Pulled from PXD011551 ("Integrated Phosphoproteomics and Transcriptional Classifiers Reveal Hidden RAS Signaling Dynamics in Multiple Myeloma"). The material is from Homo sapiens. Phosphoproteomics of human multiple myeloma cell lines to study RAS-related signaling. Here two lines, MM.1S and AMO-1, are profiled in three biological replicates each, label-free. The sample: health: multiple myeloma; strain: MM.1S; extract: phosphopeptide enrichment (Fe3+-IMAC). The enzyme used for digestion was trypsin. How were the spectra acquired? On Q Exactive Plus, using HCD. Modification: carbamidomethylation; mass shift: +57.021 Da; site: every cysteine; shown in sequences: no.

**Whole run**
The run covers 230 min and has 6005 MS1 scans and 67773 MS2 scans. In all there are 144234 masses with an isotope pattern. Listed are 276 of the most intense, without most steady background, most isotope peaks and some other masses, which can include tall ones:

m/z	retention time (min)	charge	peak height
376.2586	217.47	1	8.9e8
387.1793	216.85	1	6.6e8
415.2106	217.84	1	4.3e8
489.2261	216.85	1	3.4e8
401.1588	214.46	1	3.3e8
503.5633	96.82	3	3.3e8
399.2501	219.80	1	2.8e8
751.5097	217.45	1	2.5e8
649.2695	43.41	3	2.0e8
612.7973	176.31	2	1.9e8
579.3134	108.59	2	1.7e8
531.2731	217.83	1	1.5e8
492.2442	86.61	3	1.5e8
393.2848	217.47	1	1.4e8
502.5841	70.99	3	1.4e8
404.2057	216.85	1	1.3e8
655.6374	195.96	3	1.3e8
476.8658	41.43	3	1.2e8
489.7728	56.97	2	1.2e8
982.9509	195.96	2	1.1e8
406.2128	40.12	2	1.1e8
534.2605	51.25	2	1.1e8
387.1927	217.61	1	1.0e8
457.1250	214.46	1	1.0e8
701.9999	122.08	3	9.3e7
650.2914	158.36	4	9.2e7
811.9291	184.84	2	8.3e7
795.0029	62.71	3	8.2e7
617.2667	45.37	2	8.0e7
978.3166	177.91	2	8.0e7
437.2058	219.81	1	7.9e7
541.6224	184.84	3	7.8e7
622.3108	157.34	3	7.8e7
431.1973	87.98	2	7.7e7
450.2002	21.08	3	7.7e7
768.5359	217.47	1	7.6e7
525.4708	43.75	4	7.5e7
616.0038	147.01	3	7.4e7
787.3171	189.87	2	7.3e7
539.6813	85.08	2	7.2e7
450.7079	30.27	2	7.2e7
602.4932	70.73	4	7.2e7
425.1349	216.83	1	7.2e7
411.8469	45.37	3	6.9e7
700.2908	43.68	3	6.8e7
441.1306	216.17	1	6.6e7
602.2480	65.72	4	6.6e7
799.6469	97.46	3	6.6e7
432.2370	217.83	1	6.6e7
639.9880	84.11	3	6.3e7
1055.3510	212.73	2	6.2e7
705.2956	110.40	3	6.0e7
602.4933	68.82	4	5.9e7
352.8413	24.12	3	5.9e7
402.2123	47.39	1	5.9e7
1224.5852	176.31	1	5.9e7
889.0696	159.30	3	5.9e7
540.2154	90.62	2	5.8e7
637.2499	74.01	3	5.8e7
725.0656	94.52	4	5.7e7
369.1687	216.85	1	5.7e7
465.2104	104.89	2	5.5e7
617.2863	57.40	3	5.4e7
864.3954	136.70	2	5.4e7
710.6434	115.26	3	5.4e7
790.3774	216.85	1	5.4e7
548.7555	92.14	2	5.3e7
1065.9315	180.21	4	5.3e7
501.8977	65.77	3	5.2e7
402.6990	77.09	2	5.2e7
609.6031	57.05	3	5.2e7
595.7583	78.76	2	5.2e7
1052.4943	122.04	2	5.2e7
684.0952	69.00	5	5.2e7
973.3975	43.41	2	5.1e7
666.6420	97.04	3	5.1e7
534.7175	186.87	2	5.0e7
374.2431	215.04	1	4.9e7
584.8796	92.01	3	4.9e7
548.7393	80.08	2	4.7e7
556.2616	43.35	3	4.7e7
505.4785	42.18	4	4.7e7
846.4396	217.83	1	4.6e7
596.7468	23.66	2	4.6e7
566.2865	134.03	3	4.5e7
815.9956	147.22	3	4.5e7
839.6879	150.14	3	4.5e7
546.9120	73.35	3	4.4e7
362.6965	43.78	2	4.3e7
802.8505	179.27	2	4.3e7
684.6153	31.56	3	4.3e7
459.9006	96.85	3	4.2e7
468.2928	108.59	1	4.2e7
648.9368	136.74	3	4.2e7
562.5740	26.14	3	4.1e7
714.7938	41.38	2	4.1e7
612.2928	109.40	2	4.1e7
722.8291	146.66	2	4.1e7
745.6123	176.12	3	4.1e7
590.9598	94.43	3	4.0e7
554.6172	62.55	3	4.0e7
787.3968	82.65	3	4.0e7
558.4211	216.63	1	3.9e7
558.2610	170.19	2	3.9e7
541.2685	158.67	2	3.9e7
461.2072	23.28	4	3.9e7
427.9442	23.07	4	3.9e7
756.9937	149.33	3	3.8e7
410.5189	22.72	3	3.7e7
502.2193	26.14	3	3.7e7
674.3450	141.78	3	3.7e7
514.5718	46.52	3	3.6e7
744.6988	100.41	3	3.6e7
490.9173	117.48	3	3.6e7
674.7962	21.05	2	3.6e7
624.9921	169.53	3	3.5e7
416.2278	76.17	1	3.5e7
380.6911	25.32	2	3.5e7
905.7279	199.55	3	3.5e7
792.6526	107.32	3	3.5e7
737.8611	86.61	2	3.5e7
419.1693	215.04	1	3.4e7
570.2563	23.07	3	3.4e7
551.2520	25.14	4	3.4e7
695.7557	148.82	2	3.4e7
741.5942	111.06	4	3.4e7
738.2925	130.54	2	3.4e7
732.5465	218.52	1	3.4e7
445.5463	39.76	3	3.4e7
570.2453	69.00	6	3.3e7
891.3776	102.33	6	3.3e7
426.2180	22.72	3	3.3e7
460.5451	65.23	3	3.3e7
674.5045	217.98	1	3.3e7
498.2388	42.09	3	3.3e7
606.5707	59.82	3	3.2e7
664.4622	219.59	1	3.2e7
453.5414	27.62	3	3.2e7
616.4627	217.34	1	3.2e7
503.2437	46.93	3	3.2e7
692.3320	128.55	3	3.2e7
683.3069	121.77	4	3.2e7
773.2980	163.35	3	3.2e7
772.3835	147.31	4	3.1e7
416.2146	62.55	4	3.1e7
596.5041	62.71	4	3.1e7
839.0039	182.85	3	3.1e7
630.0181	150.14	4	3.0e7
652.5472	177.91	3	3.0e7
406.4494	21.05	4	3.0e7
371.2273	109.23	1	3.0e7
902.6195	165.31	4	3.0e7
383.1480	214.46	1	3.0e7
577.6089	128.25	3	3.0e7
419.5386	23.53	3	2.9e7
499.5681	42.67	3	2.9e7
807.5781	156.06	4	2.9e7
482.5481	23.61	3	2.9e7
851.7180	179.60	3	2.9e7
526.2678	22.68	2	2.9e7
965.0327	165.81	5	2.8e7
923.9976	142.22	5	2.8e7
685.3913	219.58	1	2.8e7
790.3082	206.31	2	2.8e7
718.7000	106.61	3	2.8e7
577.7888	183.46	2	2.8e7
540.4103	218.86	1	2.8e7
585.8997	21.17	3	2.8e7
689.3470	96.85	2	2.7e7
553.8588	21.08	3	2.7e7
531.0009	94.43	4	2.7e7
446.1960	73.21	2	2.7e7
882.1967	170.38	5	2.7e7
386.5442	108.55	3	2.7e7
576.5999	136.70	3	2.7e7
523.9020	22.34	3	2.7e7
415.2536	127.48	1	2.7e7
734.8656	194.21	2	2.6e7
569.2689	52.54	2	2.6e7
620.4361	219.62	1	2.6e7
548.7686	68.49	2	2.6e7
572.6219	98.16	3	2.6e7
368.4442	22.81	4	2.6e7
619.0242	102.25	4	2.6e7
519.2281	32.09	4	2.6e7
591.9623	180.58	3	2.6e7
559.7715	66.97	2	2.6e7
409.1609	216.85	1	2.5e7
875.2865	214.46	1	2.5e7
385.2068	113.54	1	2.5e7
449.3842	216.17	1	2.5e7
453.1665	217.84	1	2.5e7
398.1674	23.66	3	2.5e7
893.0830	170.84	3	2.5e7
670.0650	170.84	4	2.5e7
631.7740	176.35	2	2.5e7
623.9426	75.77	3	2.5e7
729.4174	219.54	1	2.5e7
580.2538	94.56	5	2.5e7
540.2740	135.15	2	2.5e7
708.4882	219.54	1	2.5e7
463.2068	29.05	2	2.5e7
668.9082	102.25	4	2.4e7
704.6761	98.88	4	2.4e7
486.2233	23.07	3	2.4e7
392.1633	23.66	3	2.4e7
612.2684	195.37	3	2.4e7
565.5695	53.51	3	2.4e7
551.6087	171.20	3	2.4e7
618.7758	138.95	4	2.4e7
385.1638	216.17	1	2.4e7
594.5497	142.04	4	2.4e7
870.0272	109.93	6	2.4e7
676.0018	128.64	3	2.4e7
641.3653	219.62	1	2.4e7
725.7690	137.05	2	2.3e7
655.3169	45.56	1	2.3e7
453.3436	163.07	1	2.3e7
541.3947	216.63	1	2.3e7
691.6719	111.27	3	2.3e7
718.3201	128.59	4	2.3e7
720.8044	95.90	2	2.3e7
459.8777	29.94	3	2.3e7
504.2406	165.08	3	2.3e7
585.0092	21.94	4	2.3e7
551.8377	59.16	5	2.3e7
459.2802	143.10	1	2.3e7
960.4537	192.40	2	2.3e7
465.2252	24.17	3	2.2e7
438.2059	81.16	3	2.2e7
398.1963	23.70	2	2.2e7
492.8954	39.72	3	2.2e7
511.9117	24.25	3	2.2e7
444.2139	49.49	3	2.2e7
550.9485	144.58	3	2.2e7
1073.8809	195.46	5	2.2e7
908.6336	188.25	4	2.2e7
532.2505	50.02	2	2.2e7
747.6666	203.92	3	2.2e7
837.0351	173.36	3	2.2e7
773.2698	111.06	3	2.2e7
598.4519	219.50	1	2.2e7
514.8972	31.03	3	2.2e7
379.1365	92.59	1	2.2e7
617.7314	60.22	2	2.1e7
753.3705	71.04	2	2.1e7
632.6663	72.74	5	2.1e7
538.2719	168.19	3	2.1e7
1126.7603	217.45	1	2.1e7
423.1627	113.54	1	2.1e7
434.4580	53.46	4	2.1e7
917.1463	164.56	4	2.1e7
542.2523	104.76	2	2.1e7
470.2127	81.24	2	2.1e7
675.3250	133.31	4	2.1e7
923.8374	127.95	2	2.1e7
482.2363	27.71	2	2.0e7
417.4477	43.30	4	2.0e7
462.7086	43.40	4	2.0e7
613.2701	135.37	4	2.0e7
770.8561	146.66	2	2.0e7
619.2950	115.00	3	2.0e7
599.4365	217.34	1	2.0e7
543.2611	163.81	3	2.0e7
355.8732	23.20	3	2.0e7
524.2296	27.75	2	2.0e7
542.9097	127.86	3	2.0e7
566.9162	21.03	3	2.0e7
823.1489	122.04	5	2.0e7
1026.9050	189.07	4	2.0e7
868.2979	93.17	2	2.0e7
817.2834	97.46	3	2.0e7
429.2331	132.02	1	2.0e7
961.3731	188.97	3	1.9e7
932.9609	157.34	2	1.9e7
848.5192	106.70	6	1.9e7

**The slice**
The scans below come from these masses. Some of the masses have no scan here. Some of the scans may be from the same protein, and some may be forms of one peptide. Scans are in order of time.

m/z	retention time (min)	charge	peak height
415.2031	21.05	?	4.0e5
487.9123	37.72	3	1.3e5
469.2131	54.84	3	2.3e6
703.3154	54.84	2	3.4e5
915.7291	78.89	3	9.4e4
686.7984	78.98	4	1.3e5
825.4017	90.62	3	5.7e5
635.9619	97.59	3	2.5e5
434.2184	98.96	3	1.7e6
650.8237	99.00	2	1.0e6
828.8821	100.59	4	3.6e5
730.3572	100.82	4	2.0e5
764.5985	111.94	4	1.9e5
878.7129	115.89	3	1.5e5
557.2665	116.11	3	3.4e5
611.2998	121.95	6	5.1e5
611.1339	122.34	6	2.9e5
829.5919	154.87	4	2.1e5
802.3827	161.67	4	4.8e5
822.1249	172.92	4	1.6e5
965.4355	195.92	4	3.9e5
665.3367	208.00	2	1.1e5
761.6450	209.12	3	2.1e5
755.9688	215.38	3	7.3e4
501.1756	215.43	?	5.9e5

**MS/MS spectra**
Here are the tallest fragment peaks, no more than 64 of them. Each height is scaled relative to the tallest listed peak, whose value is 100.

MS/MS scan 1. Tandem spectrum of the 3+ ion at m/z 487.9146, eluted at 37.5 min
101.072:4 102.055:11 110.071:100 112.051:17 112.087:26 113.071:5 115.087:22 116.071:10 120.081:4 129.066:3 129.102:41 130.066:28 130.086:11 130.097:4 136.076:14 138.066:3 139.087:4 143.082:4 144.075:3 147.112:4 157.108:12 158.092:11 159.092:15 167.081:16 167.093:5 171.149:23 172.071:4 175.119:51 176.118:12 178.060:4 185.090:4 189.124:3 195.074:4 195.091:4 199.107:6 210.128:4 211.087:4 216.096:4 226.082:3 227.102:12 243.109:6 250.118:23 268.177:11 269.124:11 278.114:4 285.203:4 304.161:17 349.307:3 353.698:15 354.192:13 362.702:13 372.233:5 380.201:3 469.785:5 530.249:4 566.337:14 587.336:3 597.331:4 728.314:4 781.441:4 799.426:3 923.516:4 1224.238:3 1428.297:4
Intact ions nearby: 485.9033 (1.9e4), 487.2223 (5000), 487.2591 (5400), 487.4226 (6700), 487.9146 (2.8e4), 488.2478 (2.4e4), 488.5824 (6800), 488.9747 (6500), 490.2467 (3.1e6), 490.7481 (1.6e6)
Peak labels: no ion series assigned
Proposed sequence: no peptide assigned

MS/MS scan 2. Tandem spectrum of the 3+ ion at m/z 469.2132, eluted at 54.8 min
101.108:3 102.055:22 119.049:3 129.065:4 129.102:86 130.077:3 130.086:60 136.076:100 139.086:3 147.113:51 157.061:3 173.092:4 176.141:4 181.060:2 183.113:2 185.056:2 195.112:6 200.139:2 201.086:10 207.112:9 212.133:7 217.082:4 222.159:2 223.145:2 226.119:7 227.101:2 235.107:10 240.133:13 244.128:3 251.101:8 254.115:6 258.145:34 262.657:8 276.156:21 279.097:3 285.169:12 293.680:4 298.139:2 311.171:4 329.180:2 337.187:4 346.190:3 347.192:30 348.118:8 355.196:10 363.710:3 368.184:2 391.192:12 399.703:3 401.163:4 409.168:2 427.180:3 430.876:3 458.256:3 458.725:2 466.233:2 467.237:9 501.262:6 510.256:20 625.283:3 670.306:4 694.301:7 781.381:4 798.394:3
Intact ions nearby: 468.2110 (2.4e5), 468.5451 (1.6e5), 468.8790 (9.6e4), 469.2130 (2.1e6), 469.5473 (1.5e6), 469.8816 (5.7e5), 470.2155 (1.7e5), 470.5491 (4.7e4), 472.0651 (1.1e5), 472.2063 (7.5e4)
Peak labels:
147.113 → y1 +K
276.156 → y2 +E
347.192 → y3 +A
510.256 → y4 +Y
625.283 → y5 +D
129.102 → b2++ +KK
501.262 → b4 +DE
130.086 → y1-NH3
258.145 → y2-H2O
329.180 → y3-H2O
694.301 → y6-H3PO4
355.196 → b3-NH3
798.394 → b7-H3PO4
399.703 → b7-H3PO4++
101.108 → a1
173.092 → internal AE-CO
201.086 → internal AE
207.112 → internal YA-CO
235.107 → internal YA
244.128 → internal KD
251.101 → internal DY-CO
279.097 → internal DY
102.055 → imm(E)
136.076 → imm(Y)
Proposed sequence: KKDELS[Phospho]DYAEK
Estimated confidence: firm
Runners-up: n/a

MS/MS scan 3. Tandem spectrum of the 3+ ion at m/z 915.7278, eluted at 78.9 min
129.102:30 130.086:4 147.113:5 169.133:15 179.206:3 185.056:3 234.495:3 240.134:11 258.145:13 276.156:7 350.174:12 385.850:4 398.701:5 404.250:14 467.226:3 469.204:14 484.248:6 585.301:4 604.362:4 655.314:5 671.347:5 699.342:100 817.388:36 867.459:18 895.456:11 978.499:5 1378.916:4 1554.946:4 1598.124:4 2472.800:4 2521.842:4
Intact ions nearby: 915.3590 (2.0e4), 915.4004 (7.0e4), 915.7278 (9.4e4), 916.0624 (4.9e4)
Peak labels:
147.113 → y1 +K
276.156 → y2 +E
404.250 → y3 +K
604.362 → y5 +TV
484.248 → b4
585.301 → b5 +T
699.342 → b6 +N
350.174 → b6++
398.701 → b7++ +P
895.456 → b8 +V
129.102 → y1-H2O
130.086 → y1-NH3
258.145 → y2-H2O
467.226 → b4-NH3
978.499 → b9-H3PO4
671.347 → a6
Proposed sequence: RPTETNPVT[Phospho]SNSDEECNETVKEK via the M+1 peak
Estimated confidence: speculative
Runners-up: RPTETNPVTSNS[Phospho]DEECNETVKEK via the M+1 peak - speculative; RPTETNPVTS[Phospho]NSDEECNETVKEK via the M+1 peak - speculative
The site of the modification is ambiguous.

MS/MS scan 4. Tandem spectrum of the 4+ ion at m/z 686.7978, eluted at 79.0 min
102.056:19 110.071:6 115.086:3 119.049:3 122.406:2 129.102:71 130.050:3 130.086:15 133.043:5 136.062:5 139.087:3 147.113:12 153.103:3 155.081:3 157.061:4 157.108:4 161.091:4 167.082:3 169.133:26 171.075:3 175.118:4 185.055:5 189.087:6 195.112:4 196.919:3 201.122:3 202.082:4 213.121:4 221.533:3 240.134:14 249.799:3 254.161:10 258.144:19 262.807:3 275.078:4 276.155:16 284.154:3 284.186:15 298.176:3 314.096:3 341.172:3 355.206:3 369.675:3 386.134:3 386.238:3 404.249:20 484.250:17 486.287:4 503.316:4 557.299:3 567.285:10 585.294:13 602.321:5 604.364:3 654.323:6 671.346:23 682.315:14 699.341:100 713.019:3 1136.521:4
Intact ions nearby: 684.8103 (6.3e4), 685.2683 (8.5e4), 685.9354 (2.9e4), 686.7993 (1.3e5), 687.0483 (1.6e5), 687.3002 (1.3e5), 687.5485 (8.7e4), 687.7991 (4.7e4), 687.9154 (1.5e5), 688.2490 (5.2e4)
Peak labels:
147.113 → y1 +K
276.155 → y2 +E
404.249 → y3 +K
503.316 → y4 +V
604.364 → y5 +T
1136.521 → y9
254.161 → b2 +RP
355.206 → b3 +T
484.250 → b4 +E
585.294 → b5 +T
699.341 → b6 +N
129.102 → y1-H2O
130.086 → y1-NH3
258.144 → y2-H2O
386.238 → y3-H2O
486.287 → y4-NH3
567.285 → b5-H2O
682.315 → b6-NH3
341.172 → b6-H2O++
557.299 → a5
671.346 → a6
201.122 → internal VT
202.082 → internal NS
275.078 → internal CN
298.176 → internal PVT
102.056 → imm(E)
133.043 → imm(C(cam))
Proposed sequence: RPTETNPVTS[Phospho]NSDEECNETVKEK
Estimated confidence: speculative
Runners-up: RPTETNPVTSNS[Phospho]DEECNETVKEK - speculative; RPTETNPVT[Phospho]SNSDEECNETVKEK - speculative
The site of the modification is ambiguous.

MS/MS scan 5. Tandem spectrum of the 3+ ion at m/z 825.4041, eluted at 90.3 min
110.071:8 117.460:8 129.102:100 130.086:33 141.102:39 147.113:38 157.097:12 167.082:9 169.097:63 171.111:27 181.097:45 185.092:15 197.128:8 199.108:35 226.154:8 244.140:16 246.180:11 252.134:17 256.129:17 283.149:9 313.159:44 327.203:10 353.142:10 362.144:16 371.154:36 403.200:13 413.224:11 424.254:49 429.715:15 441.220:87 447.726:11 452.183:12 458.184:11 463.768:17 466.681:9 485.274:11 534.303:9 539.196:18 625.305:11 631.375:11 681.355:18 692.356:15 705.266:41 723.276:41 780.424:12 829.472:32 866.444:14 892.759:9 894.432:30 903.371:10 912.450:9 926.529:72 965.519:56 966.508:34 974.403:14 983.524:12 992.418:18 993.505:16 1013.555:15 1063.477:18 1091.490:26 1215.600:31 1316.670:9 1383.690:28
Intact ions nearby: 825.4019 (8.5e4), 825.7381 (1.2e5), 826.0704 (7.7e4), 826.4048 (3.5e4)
Peak labels:
147.113 → y1 +K
246.180 → y2 +V
631.375 → y5 +KQE
829.472 → y7 +PT
926.529 → y8 +P
463.768 → y8++
1013.555 → y9 +S
1383.690 → y13
692.356 → y13++
244.140 → b2 +RS
539.196 → b4 +S[Phospho]Q
723.276 → b6 +PS
362.144 → b6++
992.418 → b9 +PTA
1091.490 → b10 +V
129.102 → y1-H2O
130.086 → y1-NH3
485.274 → y4-H2O
313.159 → b3-H3PO4
441.220 → b4-H3PO4
625.305 → b6-H3PO4
705.266 → b6-H2O
353.142 → b6-H2O++
903.371 → b8-H2O
452.183 → b8-H2O++
894.432 → b9-H3PO4
974.403 → b9-H2O
447.726 → b9-H3PO4++
993.505 → b10-H3PO4
141.102 → internal PA-CO
157.097 → internal PS-CO
167.082 → internal PS-H2O
169.097 → internal PA
171.111 → internal AV
181.097 → internal PT-H2O
185.092 → internal PS
197.128 → internal VP
199.108 → internal PT
256.129 → internal PAS
327.203 → internal PTK
371.154 → internal PASD
424.254 → internal PPTK
458.184 → internal PASDS
681.355 → internal PPTKQE
Proposed sequence: RSS[Phospho]QPSPTAVPASDSPPTKQEVK
Estimated confidence: good
Runners-up: RS[Phospho]SQPSPTAVPASDSPPTKQEVK - speculative
The site of the modification is ambiguous.

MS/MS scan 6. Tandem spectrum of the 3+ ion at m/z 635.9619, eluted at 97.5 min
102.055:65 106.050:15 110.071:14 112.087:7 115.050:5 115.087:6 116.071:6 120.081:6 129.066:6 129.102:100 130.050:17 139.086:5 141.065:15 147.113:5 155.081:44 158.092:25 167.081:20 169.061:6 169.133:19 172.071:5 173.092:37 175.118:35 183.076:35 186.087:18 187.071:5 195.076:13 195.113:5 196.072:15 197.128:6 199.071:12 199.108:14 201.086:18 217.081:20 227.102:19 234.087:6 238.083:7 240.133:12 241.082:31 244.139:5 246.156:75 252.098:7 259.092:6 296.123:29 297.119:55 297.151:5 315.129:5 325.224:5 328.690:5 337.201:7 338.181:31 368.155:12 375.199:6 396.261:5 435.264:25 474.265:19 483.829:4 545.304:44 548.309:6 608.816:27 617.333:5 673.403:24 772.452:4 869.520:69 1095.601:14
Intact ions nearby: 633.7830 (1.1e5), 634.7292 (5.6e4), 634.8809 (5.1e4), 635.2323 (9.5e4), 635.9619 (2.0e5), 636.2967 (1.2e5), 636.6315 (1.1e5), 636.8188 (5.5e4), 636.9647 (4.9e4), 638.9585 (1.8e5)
Peak labels:
175.118 → y1 +R
246.156 → y2 +A
375.199 → y3 +E
474.265 → y4 +V
545.304 → y5 +A
673.403 → y6 +K
337.201 → y6++
869.520 → y8 +PV
435.264 → y8++
1095.601 → y10 +PE
548.309 → y10++
201.086 → b2 +EA
315.129 → b3 +N
158.092 → y1-NH3
328.690 → y6-NH3++
183.076 → b2-H2O
297.119 → b3-H2O
368.155 → b4-H2O
102.055 → a1
173.092 → a2
169.133 → internal PV-CO
172.071 → internal NG
186.087 → internal AN
197.128 → internal PV
199.108 → internal PE-CO
227.102 → internal PE
325.224 → internal PVK
396.261 → internal PVKA
112.087 → imm(R-NH3)
Proposed sequence: EANANGSS[Phospho]PEPVKAVEAR
Estimated confidence: fair
Runners-up: EANANGS[Phospho]SPEPVKAVEAR - speculative
The site of the modification is ambiguous.

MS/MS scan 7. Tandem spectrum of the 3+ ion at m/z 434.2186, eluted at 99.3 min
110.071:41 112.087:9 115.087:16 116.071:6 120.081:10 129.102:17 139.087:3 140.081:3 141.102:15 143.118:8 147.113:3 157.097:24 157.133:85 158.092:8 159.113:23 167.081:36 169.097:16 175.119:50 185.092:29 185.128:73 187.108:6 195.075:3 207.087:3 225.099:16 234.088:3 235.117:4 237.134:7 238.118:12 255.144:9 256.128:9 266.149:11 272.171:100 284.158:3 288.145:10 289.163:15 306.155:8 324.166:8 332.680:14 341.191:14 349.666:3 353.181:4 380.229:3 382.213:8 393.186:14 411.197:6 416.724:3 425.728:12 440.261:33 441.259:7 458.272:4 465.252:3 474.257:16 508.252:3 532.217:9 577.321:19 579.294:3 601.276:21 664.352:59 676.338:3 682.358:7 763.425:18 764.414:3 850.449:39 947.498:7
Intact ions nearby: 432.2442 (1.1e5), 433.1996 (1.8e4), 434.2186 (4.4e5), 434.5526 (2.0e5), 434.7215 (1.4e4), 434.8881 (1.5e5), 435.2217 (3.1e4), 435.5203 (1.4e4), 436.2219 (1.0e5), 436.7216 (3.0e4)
Peak labels:
175.119 → y1 +R
272.171 → y2 +P
185.128 → b2 +LA
382.213 → b8++
158.092 → y1-NH3
255.144 → y2-NH3
341.191 → y3-H3PO4
440.261 → y4-H3PO4
577.321 → y5-H3PO4
289.163 → y5-H3PO4++
664.352 → y6-H3PO4
332.680 → y6-H3PO4++
763.425 → y7-H3PO4
850.449 → y8-H3PO4
425.728 → y8-H3PO4++
947.498 → y9-H3PO4
474.257 → y9-H3PO4++
157.133 → a2
141.102 → internal AP-CO
157.097 → internal PS-CO
159.113 → internal SV-CO
167.081 → internal PS-H2O
169.097 → internal AP
185.092 → internal PS
187.108 → internal SV
207.087 → internal SH-H2O
225.099 → internal SH
237.134 → internal HV
238.118 → internal APS-H2O
256.128 → internal APS
266.149 → internal PSV-H2O
284.158 → internal PSV
306.155 → internal VSH-H2O
324.166 → internal VSH
411.197 → internal SVSH
508.252 → internal PSVSH
110.071 → imm(H)
112.087 → imm(R-NH3)
Proposed sequence: LAAPSVSHVS[Phospho]PR
Estimated confidence: firm
Runners-up: n/a

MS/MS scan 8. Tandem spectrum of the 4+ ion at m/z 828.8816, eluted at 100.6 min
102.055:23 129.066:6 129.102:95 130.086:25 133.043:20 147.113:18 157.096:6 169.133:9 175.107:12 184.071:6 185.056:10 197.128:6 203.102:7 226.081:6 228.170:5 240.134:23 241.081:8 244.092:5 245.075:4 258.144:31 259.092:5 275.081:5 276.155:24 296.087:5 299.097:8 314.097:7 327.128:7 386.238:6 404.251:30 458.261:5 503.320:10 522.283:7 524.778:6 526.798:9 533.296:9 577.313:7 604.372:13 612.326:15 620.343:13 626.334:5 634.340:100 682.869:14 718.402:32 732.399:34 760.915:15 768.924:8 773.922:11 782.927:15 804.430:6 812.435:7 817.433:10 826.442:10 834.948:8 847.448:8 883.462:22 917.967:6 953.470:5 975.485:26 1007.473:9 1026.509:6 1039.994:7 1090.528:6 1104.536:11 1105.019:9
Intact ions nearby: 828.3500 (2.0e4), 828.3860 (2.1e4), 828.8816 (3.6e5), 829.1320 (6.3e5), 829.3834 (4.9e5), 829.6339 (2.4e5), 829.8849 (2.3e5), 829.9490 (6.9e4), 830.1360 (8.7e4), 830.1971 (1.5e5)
Peak labels:
147.113 → y1 +K
276.155 → y2 +E
404.251 → y3 +K
503.320 → y4 +V
604.372 → y5 +T
847.448 → y7 +NE
1007.473 → y8 +C
203.102 → b2 +TT
526.798 → b9++
577.313 → b10++ +T
634.340 → b11++ +N
682.869 → b12++ +P
732.399 → b13++ +V
782.927 → b14++ +T
522.283 → b14+++
826.442 → b15++ +S
883.462 → b16++ +N
129.102 → y1-H2O
130.086 → y1-NH3
258.144 → y2-H2O
386.238 → y3-H2O
773.922 → b14-H2O++
817.433 → b15-H2O++
917.967 → b17-H3PO4++
975.485 → b18-H3PO4++
1039.994 → b19-H3PO4++
1104.536 → b20-H3PO4++
175.107 → a2
169.133 → internal PV-CO
197.128 → internal PV
226.081 → internal NE-H2O
228.170 → internal VK
241.081 → internal EE-H2O
244.092 → internal NE
245.075 → internal DE
259.092 → internal EE
275.081 → internal CN
458.261 → internal ETVK
102.055 → imm(E)
133.043 → imm(C(cam))
Proposed sequence: TTPLRRPTETNPVTSNS[Phospho]DEECNETVKEK
Estimated confidence: good
Runners-up: TTPLRRPTETNPVTS[Phospho]NSDEECNETVKEK - speculative
The site of the modification is ambiguous.

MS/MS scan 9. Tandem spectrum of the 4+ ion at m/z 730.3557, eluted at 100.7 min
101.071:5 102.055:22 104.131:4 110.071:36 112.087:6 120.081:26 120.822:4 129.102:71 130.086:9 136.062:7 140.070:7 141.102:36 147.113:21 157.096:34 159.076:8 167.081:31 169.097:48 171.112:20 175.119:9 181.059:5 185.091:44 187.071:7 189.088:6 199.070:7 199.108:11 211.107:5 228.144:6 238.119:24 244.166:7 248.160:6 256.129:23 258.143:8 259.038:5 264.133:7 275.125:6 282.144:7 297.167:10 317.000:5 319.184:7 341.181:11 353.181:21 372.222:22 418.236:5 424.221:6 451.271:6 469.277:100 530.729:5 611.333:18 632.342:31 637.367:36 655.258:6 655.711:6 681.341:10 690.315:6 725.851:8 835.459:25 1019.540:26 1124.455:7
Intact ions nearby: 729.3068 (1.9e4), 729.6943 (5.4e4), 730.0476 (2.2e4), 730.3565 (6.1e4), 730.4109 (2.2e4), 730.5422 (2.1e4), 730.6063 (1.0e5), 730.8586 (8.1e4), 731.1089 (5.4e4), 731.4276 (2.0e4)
Peak labels:
147.113 → y1 +K
372.222 → y3 +PQ
469.277 → y4 +P
637.367 → y6 +PA
319.184 → y6++
835.459 → y8 +PT
418.236 → y8++
1019.540 → y10 +PS
228.144 → b2 +RA
1124.455 → b10
129.102 → y1-H2O
130.086 → y1-NH3
258.143 → y2-NH3
297.167 → b3-H3PO4
725.851 → p-H2O++++
238.119 → internal PAS-H2O
256.129 → internal PAS
264.133 → internal PSP-H2O
282.144 → internal PSP
353.181 → internal PASP
101.071 → imm(Q)
102.055 → imm(E)
112.087 → imm(R-NH3)
Proposed sequence: RAS[Phospho]NEKESAAPASPAPSPAPSPTPAPPQK
Estimated confidence: tentative
Runners-up: RASNEKES[Phospho]AAPASPAPSPAPSPTPAPPQK - speculative; RASNEKESAAPAS[Phospho]PAPSPAPSPTPAPPQK - speculative
The site of the modification is ambiguous.

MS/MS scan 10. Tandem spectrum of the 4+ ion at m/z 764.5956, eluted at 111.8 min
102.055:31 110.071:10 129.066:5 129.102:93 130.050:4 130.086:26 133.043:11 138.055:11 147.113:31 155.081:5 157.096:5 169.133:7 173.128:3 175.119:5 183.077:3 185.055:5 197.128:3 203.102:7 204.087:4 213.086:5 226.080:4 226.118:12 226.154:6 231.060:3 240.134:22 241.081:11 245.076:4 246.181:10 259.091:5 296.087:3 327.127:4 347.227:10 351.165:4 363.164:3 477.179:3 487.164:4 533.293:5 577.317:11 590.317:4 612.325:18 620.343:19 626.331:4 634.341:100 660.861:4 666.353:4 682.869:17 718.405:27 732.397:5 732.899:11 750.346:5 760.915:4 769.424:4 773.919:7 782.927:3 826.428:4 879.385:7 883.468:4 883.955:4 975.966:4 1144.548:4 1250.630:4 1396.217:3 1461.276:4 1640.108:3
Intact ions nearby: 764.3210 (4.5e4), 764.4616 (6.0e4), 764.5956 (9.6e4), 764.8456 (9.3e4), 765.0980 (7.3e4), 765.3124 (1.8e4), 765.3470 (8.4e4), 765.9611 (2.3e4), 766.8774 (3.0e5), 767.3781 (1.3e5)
Compared with scan 8, the neutral mass is about 257.14 Da lighter. Recurring here: scan 8's b10++, b11++, b12++, b13++, b14++, b15++, b16++ and y1. Shifted by that mass: scan 8's y4 to 246.181 (y2 here), y5 to 347.227 (y3 here), y7 to 590.317 (y5 here), y8 to 750.346 (y6 here).
Peak labels:
147.113 → y1 +K
246.181 → y2 +V
347.227 → y3 +T
590.317 → y5 +NE
750.346 → y6 +C
879.385 → y7 +E
203.102 → b2 +TT
577.317 → b10++
634.341 → b11++ +N
682.869 → b12++ +P
732.397 → b13++ +V
782.927 → b14++ +T
826.428 → b15++ +S
883.468 → b16++ +N
129.102 → y1-H2O
130.086 → y1-NH3
1250.630 → b11-NH3
773.919 → b14-H2O++
102.055 → imm(E)
133.043 → imm(C(cam))
Proposed sequence: TTPLRRPTETNPVTSNS[Phospho]DEECNETVK
Estimated confidence: good
Runners-up: TTPLRRPTETNPVTS[Phospho]NSDEECNETVK - speculative
The site of the modification is ambiguous.

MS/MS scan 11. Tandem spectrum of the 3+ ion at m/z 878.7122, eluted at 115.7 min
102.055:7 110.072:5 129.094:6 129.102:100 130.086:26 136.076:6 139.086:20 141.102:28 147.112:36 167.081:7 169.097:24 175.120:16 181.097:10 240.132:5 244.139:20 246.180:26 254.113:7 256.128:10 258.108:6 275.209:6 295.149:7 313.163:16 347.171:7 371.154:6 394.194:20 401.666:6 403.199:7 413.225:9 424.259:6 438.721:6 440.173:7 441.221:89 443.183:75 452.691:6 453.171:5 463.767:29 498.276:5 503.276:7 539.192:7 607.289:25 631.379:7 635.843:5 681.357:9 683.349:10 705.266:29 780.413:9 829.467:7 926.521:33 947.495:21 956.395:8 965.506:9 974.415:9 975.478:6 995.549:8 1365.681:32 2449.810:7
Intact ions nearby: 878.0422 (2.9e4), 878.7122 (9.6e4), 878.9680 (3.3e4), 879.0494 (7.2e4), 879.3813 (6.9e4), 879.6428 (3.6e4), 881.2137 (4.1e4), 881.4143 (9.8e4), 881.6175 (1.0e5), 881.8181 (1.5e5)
Compared with scan 5, this peptide measures about 159.92 Da heavier. Recurring here: that scan's b2, b4, y1, y2, y5, y7, y8 and y8++.
Peak labels:
147.112 → y1 +K
246.180 → y2 +V
503.276 → y4 +QE
631.379 → y5 +K
829.467 → y7 +PT
926.521 → y8 +P
463.767 → y8++
244.139 → b2 +RS
539.192 → b4 +S[Phospho]Q
129.102 → y1-H2O
130.086 → y1-NH3
995.549 → y9-H3PO4
498.276 → y9-H3PO4++
1365.681 → y13-H3PO4
683.349 → y13-H3PO4++
313.163 → b3-H3PO4
441.221 → b4-H3PO4
705.266 → b6-H3PO4
401.666 → b7-H3PO4++
974.415 → b9-H3PO4
141.102 → internal PA-CO
169.097 → internal PA
256.128 → internal PAS
258.108 → internal QE
371.154 → internal PASD
681.357 → internal PPTKQE
102.055 → imm(E)
Proposed sequence: RSS[Phospho]QPS[Phospho]PTAVPASDS[Phospho]PPTKQEVK
Estimated confidence: good
Runners-up: RS[Phospho]SQPS[Phospho]PTAVPASDS[Phospho]PPTKQEVK - speculative
The site of the modification is ambiguous.

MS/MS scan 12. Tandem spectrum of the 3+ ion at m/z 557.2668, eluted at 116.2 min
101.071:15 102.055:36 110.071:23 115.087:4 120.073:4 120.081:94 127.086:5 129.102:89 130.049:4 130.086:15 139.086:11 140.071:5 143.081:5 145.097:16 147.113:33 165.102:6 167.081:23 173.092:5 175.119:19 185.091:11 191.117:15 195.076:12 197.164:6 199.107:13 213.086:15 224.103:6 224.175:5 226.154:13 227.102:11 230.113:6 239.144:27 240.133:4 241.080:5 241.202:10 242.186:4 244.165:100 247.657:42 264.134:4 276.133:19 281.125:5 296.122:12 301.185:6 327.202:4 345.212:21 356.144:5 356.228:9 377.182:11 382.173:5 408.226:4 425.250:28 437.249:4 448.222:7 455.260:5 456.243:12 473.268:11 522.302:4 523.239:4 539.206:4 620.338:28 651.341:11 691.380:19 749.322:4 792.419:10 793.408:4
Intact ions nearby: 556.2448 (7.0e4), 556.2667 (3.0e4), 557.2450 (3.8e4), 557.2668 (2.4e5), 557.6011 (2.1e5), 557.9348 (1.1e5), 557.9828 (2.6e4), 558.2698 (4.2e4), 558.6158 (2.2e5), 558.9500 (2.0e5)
Peak labels:
147.113 → y1 +K
244.165 → y2 +P
345.212 → y3 +T
473.268 → y4 +Q
620.338 → y5 +F
691.380 → y6 +A
792.419 → y7 +T
242.186 → b2 +KL
356.228 → b3 +N
749.322 → b6 +S[Phospho]PE
129.102 → y1-H2O
130.086 → y1-NH3
226.154 → y2-H2O
327.202 → y3-H2O
455.260 → y4-H2O
456.243 → y4-NH3
224.175 → b2-H2O
425.250 → b4-H3PO4
522.302 → b5-H3PO4
651.341 → b6-H3PO4
145.097 → internal TA-CO
173.092 → internal TA
199.107 → internal TP
227.102 → internal PE
230.113 → internal QT
276.133 → internal FQ
356.144 → internal PEE
377.182 → internal FQT
101.071 → imm(Q)
102.055 → imm(E)
120.081 → imm(F)
Proposed sequence: KLNS[Phospho]PEETAFQTPK
Estimated confidence: firm
Runners-up: n/a

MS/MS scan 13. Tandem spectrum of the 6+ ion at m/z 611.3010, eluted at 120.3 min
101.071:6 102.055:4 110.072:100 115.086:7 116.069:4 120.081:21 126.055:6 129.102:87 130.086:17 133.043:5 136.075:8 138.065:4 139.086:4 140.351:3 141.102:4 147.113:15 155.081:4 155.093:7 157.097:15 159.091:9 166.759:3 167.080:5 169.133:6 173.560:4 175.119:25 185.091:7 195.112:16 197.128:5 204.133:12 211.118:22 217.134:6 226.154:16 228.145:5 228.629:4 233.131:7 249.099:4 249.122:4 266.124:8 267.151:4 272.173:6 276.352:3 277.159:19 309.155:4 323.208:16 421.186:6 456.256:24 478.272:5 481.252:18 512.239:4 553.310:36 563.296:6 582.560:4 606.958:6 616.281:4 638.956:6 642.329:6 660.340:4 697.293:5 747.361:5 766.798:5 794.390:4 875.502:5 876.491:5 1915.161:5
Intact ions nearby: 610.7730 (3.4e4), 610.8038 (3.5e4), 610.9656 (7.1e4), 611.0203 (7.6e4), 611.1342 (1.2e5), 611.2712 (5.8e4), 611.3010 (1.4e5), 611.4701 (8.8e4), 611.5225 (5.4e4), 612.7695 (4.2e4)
Peak labels:
175.119 → y1 +R
272.173 → y2 +P
456.256 → y4 +PS
228.629 → y4++
553.310 → y5 +P
277.159 → y5++
875.502 → y8 +PPK
228.145 → b2 +AR
211.118 → b2-NH3
481.252 → b5-H3PO4
794.390 → b15-H3PO4++
309.155 → internal PGPG
323.208 → internal PPK
110.072 → imm(H)
133.043 → imm(C(cam))
159.091 → imm(W)
Proposed sequence: ARPSS[Phospho]PSTSWHRPASPCPSPGPGHTLPPKPPSPR via the M+2 peak
Estimated confidence: speculative
Runners-up: ARPS[Phospho]SPSTSWHRPASPCPSPGPGHTLPPKPPSPR via the M+2 peak - speculative; ARPSSPSTSWHRPAS[Phospho]PCPSPGPGHTLPPKPPSPR via the M+2 peak - speculative
The site of the modification is ambiguous.

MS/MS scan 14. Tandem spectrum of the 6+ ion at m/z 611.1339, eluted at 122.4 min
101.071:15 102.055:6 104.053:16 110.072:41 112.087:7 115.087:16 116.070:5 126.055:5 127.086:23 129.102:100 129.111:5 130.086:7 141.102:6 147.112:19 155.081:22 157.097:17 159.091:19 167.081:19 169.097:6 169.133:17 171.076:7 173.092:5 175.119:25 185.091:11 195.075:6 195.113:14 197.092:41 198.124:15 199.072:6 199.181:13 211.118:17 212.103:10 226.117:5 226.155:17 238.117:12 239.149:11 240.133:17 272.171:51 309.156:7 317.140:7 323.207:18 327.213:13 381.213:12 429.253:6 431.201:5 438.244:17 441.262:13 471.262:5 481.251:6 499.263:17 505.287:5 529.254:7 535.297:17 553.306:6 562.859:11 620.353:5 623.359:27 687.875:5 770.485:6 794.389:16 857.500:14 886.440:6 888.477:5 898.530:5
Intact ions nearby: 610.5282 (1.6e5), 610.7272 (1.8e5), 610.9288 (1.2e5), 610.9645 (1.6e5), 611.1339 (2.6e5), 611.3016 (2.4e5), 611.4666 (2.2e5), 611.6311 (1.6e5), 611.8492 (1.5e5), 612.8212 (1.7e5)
Peak labels:
175.119 → y1 +R
272.171 → y2 +P
317.140 → y5++ +PPS[Phospho]
499.263 → b5
529.254 → b10++
438.244 → y4-H3PO4
535.297 → y5-H3PO4
857.500 → y8-H3PO4
429.253 → y8-H3PO4++
211.118 → b2-NH3
481.251 → b5-H2O
794.389 → b15-H2O++
212.103 → internal GPG
309.156 → internal PGPG
323.207 → internal PPK
110.072 → imm(H)
112.087 → imm(R-NH3)
159.091 → imm(W)
Proposed sequence: ARPSSPSTSWHRPASPCPSPGPGHTLPPKPPS[Phospho]PR via the M+1 peak
Estimated confidence: tentative
Runners-up: n/a

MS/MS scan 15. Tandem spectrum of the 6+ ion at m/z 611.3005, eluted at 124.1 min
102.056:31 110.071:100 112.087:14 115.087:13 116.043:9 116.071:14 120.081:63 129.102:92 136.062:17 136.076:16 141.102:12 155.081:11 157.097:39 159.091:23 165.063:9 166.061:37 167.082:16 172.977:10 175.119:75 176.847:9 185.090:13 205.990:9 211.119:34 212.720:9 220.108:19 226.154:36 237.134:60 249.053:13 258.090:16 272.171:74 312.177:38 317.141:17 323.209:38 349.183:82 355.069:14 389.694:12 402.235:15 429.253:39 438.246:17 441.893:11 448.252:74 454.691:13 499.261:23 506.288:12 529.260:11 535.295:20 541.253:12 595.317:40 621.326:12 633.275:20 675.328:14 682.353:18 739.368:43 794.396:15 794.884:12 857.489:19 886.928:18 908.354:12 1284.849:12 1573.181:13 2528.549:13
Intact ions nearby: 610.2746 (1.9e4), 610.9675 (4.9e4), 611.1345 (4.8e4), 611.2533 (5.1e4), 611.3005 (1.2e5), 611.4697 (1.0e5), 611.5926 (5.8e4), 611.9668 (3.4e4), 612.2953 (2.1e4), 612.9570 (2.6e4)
Peak labels:
175.119 → y1 +R
272.171 → y2 +P
633.275 → y5 +PPS[Phospho]
317.141 → y5++
682.353 → y12++
499.261 → b5
529.260 → b10++
438.246 → y4-H3PO4
535.295 → y5-H3PO4
429.253 → y8-H3PO4++
211.119 → b2-NH3
794.396 → b15-H2O++
794.884 → b15-NH3++
323.209 → internal PPK
110.071 → imm(H)
112.087 → imm(R-NH3)
159.091 → imm(W)
Proposed sequence: ARPSSPSTSWHRPASPCPSPGPGHTLPPKPPS[Phospho]PR via the M+2 peak
Estimated confidence: tentative
Runners-up: n/a

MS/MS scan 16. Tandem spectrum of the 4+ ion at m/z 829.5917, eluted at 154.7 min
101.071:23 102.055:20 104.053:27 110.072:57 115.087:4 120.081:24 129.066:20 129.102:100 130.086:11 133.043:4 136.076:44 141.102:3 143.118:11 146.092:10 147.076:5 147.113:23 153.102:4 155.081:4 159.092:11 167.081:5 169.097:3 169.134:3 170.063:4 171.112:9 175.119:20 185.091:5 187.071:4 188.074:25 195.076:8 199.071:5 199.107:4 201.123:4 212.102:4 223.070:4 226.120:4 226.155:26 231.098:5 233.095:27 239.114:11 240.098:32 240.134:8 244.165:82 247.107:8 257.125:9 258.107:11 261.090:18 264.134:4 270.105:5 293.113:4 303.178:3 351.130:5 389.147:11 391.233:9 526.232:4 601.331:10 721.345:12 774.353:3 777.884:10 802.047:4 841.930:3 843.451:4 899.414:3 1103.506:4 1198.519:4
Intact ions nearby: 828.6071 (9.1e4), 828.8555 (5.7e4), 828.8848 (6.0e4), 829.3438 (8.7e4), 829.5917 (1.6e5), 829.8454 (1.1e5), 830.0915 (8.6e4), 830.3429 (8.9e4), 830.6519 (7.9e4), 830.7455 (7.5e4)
Peak labels:
147.113 → y1 +K
244.165 → y2 +P
391.233 → y3 +F
721.345 → y11++
777.884 → y12++ +L
841.930 → y13++ +K
261.090 → b2 +ME
389.147 → b3 +Q
129.102 → y1-H2O
130.086 → y1-NH3
226.155 → y2-H2O
233.095 → a2
231.098 → internal TE
240.098 → internal EQ-H2O
257.125 → internal QQ
258.107 → internal EQ
293.113 → internal YE
101.071 → imm(Q)
102.055 → imm(E)
104.053 → imm(M)
110.072 → imm(H)
120.081 → imm(F)
133.043 → imm(C(cam))
136.076 → imm(Y)
Proposed sequence: MEQQYES[Phospho]SS[Phospho]DGTEKLPEREEICHFPK via the M+1 peak
Estimated confidence: speculative
Runners-up: MEQQYES[Phospho]S[Phospho]SDGTEKLPEREEICHFPK via the M+1 peak - speculative; MEQQYESS[Phospho]S[Phospho]DGTEKLPEREEICHFPK via the M+1 peak - speculative; MEQQY[Phospho]ESSS[Phospho]DGTEKLPEREEICHFPK via the M+1 peak - speculative
The site of the modification is ambiguous.

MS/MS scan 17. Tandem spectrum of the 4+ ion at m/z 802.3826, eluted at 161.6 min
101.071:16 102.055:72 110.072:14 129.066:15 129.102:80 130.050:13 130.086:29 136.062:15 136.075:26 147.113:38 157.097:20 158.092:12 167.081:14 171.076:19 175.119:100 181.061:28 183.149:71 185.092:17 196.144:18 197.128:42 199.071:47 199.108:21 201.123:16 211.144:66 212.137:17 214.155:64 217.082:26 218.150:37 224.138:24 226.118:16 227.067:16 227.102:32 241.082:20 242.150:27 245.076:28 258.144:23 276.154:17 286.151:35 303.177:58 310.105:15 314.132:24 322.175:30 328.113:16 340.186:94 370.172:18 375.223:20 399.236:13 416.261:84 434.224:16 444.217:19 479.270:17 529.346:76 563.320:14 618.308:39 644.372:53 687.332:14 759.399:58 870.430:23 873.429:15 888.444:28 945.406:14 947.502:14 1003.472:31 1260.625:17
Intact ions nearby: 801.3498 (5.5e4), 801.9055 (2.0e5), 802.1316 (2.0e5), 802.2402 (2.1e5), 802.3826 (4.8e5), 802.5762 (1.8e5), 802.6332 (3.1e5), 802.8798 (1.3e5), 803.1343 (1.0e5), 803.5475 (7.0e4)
Peak labels:
147.113 → y1 +K
218.150 → y2 +A
434.224 → y4 +SE
618.308 → y6 +PS
242.150 → b2 +QL
129.102 → y1-H2O
130.086 → y1-NH3
201.123 → y2-NH3
687.332 → y7-H3PO4
945.406 → y9-H3PO4
873.429 → y17-H3PO4++
224.138 → b2-H2O
322.175 → b3-NH3
563.320 → b5-H2O
101.071 → a1
214.155 → a2
102.055 → imm(E)
Proposed sequence: QLPLEPESPSGQVGPRPAPPQEES[Phospho]PSSEAK via the M+1 peak
Estimated confidence: good
Runners-up: n/a

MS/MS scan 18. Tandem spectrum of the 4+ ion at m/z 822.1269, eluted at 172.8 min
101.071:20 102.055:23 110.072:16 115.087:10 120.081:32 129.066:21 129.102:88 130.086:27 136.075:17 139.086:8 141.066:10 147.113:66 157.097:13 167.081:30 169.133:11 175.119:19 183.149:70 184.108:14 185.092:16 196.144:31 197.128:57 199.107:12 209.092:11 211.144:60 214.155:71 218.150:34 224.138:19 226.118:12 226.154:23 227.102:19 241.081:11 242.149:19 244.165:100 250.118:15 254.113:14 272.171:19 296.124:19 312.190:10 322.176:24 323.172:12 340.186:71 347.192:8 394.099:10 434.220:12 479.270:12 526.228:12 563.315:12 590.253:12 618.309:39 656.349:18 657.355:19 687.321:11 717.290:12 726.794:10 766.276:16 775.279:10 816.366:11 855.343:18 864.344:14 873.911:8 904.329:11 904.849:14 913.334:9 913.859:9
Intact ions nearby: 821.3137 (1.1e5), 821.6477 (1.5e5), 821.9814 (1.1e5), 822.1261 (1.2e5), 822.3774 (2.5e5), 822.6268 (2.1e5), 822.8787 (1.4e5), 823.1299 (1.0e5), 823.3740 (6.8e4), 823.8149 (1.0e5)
Peak labels:
147.113 → y1 +K
218.150 → y2 +A
347.192 → y3 +E
434.220 → y4 +S
618.309 → y6 +PS
242.149 → b2 +QL
129.102 → y1-H2O
130.086 → y1-NH3
816.366 → y8-H3PO4
224.138 → b2-H2O
322.176 → b3-NH3
563.315 → b5-H2O
101.071 → a1
214.155 → a2
323.172 → internal PPQ
340.186 → internal PLE
394.099 → internal PES[Phospho]
102.055 → imm(E)
Proposed sequence: QLPLEPES[Phospho]PSGQVGPRPAPPQEES[Phospho]PSSEAK
Estimated confidence: fair
Runners-up: QLPLEPESPS[Phospho]GQVGPRPAPPQEES[Phospho]PSSEAK - speculative
The site of the modification is ambiguous.

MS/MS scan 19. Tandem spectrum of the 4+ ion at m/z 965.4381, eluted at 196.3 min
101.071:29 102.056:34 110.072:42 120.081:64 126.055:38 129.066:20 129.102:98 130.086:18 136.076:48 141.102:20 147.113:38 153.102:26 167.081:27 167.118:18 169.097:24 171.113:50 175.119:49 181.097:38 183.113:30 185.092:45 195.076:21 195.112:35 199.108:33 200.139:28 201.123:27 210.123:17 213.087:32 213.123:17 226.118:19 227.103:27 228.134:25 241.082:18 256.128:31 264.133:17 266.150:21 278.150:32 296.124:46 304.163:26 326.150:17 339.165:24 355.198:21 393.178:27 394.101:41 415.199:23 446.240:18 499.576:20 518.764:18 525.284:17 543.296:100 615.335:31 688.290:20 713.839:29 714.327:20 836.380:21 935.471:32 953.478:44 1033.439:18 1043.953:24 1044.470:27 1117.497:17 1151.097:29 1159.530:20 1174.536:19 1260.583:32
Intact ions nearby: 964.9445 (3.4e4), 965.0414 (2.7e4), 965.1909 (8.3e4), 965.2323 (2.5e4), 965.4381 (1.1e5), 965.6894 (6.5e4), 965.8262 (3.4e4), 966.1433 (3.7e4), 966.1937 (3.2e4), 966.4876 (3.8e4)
Peak labels:
147.113 → y1 +K
278.150 → y2 +M
446.240 → y4 +PA
543.296 → y5 +P
953.478 → y9
199.108 → b2 +TP
1260.583 → b12
129.102 → y1-H2O
130.086 → y1-NH3
935.471 → y9-H2O
518.764 → y10-H3PO4++
181.097 → b2-H2O
713.839 → b14-H3PO4++
171.113 → a2
266.150 → internal PPA
394.101 → internal PDT[Phospho]
102.056 → imm(E)
Proposed sequence: TPPEPRPSPEGDPS[Phospho]PPPPPMSALVPDT[Phospho]PPDTPPAMK via the M+2 peak
Estimated confidence: speculative
Runners-up: TPPEPRPSPEGDPS[Phospho]PPPPPMSALVPDTPPDT[Phospho]PPAMK via the M+2 peak - speculative; TPPEPRPSPEGDPS[Phospho]PPPPPMS[Phospho]ALVPDTPPDTPPAMK via the M+2 peak - speculative
The site of the modification is ambiguous.

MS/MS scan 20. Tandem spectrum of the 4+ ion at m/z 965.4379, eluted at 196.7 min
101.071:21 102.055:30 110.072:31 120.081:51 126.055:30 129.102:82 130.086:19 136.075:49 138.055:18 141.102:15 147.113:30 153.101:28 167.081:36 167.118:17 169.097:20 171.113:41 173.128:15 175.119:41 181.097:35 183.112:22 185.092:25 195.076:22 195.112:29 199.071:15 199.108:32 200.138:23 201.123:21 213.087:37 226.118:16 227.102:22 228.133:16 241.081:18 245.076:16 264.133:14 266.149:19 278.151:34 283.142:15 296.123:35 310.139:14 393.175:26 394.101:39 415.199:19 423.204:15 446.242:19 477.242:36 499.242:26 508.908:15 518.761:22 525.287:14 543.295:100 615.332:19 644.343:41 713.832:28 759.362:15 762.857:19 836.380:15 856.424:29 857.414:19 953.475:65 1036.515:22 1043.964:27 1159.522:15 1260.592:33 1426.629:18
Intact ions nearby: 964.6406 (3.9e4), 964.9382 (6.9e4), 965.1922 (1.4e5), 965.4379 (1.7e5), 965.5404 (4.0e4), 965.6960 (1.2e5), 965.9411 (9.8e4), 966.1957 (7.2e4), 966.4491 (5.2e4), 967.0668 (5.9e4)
Peak labels:
147.113 → y1 +K
278.151 → y2 +M
446.242 → y4 +PA
543.295 → y5 +P
644.343 → y6 +T
856.424 → y8 +PD
953.475 → y9 +P
477.242 → y9++
199.108 → b2 +TP
1260.592 → b12
129.102 → y1-H2O
130.086 → y1-NH3
1036.515 → y10-H3PO4
518.761 → y10-H3PO4++
181.097 → b2-H2O
713.832 → b14-H3PO4++
171.113 → a2
266.149 → internal PPA
310.139 → internal PPD
394.101 → internal PDT[Phospho]
423.204 → internal PPPM
102.055 → imm(E)
Proposed sequence: TPPEPRPSPEGDPS[Phospho]PPPPPMSALVPDT[Phospho]PPDTPPAMK via the M+2 peak
Estimated confidence: fair
Runners-up: TPPEPRPS[Phospho]PEGDPSPPPPPMSALVPDT[Phospho]PPDTPPAMK via the M+2 peak - speculative
The site of the modification is ambiguous.

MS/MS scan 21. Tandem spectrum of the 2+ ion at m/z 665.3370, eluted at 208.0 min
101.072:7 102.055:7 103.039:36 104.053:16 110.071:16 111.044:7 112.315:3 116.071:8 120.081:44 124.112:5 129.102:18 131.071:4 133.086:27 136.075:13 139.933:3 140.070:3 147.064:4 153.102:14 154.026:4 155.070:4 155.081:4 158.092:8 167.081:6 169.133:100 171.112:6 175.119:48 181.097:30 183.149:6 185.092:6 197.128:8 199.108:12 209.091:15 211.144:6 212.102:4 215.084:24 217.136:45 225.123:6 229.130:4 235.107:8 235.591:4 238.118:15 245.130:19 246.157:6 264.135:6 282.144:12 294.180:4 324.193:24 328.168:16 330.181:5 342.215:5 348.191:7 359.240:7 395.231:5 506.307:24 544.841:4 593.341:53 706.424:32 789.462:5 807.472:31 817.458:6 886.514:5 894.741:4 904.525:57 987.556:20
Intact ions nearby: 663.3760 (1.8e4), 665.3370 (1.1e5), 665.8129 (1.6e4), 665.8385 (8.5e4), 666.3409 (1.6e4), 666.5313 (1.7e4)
Peak labels:
175.119 → y1 +R
246.157 → y2 +A
359.240 → y3 +L
506.307 → y4 +F
593.341 → y5 +S
706.424 → y6 +L
807.472 → y7 +T
904.525 → y8 +P
245.130 → b2 +LM
158.092 → y1-NH3
229.130 → y2-NH3
342.215 → y3-NH3
789.462 → y7-H2O
395.231 → y7-H2O++
886.514 → y8-H2O
987.556 → y9-H3PO4
328.168 → b3-H3PO4
217.136 → a2
171.112 → internal PT-CO
181.097 → internal PT-H2O
199.108 → internal PT
235.107 → internal SF
330.181 → internal LSF-H2O
348.191 → internal LSF
104.053 → imm(M)
120.081 → imm(F)
Proposed sequence: LMT[Phospho]PTLSFLAR
Estimated confidence: firm
Runners-up: n/a

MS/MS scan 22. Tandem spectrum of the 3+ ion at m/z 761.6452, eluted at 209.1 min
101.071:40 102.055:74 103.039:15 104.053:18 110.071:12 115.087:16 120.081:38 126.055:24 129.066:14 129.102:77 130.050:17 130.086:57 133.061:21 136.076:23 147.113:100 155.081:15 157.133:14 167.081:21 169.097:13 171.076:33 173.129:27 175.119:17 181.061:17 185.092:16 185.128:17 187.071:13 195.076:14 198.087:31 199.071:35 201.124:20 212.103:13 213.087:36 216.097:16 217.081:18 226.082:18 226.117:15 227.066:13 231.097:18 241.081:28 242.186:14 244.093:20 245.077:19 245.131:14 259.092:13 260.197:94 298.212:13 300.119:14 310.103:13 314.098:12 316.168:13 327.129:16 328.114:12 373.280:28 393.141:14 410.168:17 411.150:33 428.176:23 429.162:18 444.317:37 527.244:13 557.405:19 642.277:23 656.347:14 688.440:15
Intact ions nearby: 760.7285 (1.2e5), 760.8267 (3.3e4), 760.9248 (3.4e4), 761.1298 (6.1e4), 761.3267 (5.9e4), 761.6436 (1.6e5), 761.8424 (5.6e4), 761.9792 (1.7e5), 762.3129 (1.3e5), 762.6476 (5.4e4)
Peak labels:
147.113 → y1 +K
260.197 → y2 +L
373.280 → y3 +I
444.317 → y4 +A
557.405 → y5 +L
688.440 → y6 +M
216.097 → b2 +QS
129.102 → y1-H2O
130.086 → y1-NH3
242.186 → y2-H2O
198.087 → b2-H2O
199.071 → b2-NH3
327.129 → b3-H2O
328.114 → b3-NH3
428.176 → b4-H2O
429.162 → b4-NH3
527.244 → b5-H2O
642.277 → b6-H2O
101.071 → a1
298.212 → internal LAI
316.168 → internal MLA
102.055 → imm(E)
104.053 → imm(M)
Proposed sequence: QSETVDQNS[Phospho]DS[Phospho]DEMLAILK
Estimated confidence: tentative
Runners-up: QSET[Phospho]VDQNSDS[Phospho]DEMLAILK - speculative; QSET[Phospho]VDQNS[Phospho]DSDEMLAILK - speculative
The site of the modification is ambiguous.

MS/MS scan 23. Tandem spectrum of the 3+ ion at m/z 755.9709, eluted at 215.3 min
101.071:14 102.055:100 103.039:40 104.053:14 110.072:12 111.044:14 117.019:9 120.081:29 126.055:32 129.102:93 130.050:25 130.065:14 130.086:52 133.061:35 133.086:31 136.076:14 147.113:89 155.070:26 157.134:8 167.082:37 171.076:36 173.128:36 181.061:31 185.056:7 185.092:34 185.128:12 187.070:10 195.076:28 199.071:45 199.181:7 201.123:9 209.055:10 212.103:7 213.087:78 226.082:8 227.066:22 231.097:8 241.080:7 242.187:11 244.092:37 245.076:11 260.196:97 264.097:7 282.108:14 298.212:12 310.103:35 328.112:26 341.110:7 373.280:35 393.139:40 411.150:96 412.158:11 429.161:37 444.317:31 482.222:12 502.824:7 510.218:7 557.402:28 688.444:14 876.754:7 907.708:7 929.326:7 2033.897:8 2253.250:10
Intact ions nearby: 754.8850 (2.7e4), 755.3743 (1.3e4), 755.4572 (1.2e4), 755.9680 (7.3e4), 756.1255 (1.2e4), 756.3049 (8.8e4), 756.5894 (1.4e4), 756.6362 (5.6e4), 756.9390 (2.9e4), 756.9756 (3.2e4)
Peak labels:
147.113 → y1 +K
260.196 → y2 +L
373.280 → y3 +I
444.317 → y4 +A
557.402 → y5 +L
688.444 → y6 +M
199.071 → b2 +[Gln->pyro-Glu]-QS
328.112 → b3 +E
429.161 → b4 +T
129.102 → y1-H2O
130.086 → y1-NH3
242.187 → y2-H2O
181.061 → b2-H2O
310.103 → b3-H2O
411.150 → b4-H2O
510.218 → b5-H2O
171.076 → a2
298.212 → internal LAI
101.071 → imm(Q)
102.055 → imm(E)
104.053 → imm(M)
Proposed sequence: [Gln->pyro-Glu]-QSETVDQNS[Phospho]DS[Phospho]DEMLAILK
Estimated confidence: firm
Runners-up: n/a

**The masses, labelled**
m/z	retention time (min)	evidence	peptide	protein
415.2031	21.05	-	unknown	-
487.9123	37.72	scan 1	unknown	-
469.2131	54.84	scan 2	KKDELS[Phospho]DYAEK	ATRX
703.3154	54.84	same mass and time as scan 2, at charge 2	KKDELS[Phospho]DYAEK	ATRX
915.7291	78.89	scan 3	RPTETNPVT[Phospho]SNSDEECNETVKEK via the M+1 peak (only a guess)	ATRX, if the peptide is right
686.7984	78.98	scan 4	RPTETNPVTS[Phospho]NSDEECNETVKEK (site uncertain)	ATRX
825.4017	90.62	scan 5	RSS[Phospho]QPSPTAVPASDSPPTKQEVK (site uncertain)	MAP7D1
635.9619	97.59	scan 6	EANANGSS[Phospho]PEPVKAVEAR (site uncertain)	MAP7D1
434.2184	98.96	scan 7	LAAPSVSHVS[Phospho]PR	ATRIP
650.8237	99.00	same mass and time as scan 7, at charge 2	LAAPSVSHVS[Phospho]PR	ATRIP
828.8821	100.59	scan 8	TTPLRRPTETNPVTSNS[Phospho]DEECNETVKEK (site uncertain)	ATRX
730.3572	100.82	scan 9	RAS[Phospho]NEKESAAPASPAPSPAPSPTPAPPQK (site uncertain)	MAP7D1
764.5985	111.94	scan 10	TTPLRRPTETNPVTSNS[Phospho]DEECNETVK (site uncertain)	ATRX
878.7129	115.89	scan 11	RSS[Phospho]QPS[Phospho]PTAVPASDS[Phospho]PPTKQEVK (site uncertain)	MAP7D1
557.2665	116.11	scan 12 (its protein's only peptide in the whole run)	KLNS[Phospho]PEETAFQTPK	NDC1 (rests on one peptide)
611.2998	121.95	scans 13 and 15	ARPSSPSTSWHRPASPCPSPGPGHTLPPKPPS[Phospho]PR via the M+2 peak (uncertain)	MAP7D1, if the peptide is right
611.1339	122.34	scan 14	ARPSSPSTSWHRPASPCPSPGPGHTLPPKPPS[Phospho]PR via the M+1 peak (uncertain)	MAP7D1, if the peptide is right
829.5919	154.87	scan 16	MEQQYES[Phospho]SS[Phospho]DGTEKLPEREEICHFPK via the M+1 peak (only a guess)	ATRX, if the peptide is right
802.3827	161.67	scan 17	QLPLEPESPSGQVGPRPAPPQEES[Phospho]PSSEAK via the M+1 peak	MAP7D1
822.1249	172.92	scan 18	QLPLEPES[Phospho]PSGQVGPRPAPPQEES[Phospho]PSSEAK (site uncertain)	MAP7D1
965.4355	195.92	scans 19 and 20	TPPEPRPSPEGDPS[Phospho]PPPPPMSALVPDT[Phospho]PPDTPPAMK via the M+2 peak (site uncertain)	MAP7D1
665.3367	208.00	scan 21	LMT[Phospho]PTLSFLAR	MAP7D1
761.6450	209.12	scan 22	QSETVDQNS[Phospho]DS[Phospho]DEMLAILK (site uncertain)	ATRX
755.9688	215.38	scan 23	[Gln->pyro-Glu]-QSETVDQNS[Phospho]DS[Phospho]DEMLAILK	ATRX
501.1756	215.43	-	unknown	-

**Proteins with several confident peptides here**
- Scans 2, 4, 8, 10, 22 and 23: 5 peptides of Transcriptional regulator ATRX (ATRX, P46100). These scans cover residues 661-688, 721-739 and 1056-1066 of its 2492 residues. Scans 3 and 16 may belong here too.
- Scans 5, 6, 9, 11, 17, 18, 20 and 21: 6 peptides of MAP7 domain-containing protein 1 (MAP7D1, Q3KQU3). These scans cover residues 21-56, 63-92, 111-133, 300-310, 532-560 and 735-752 of its 841 residues. Scans 13, 14, 15 and 19 may belong here too.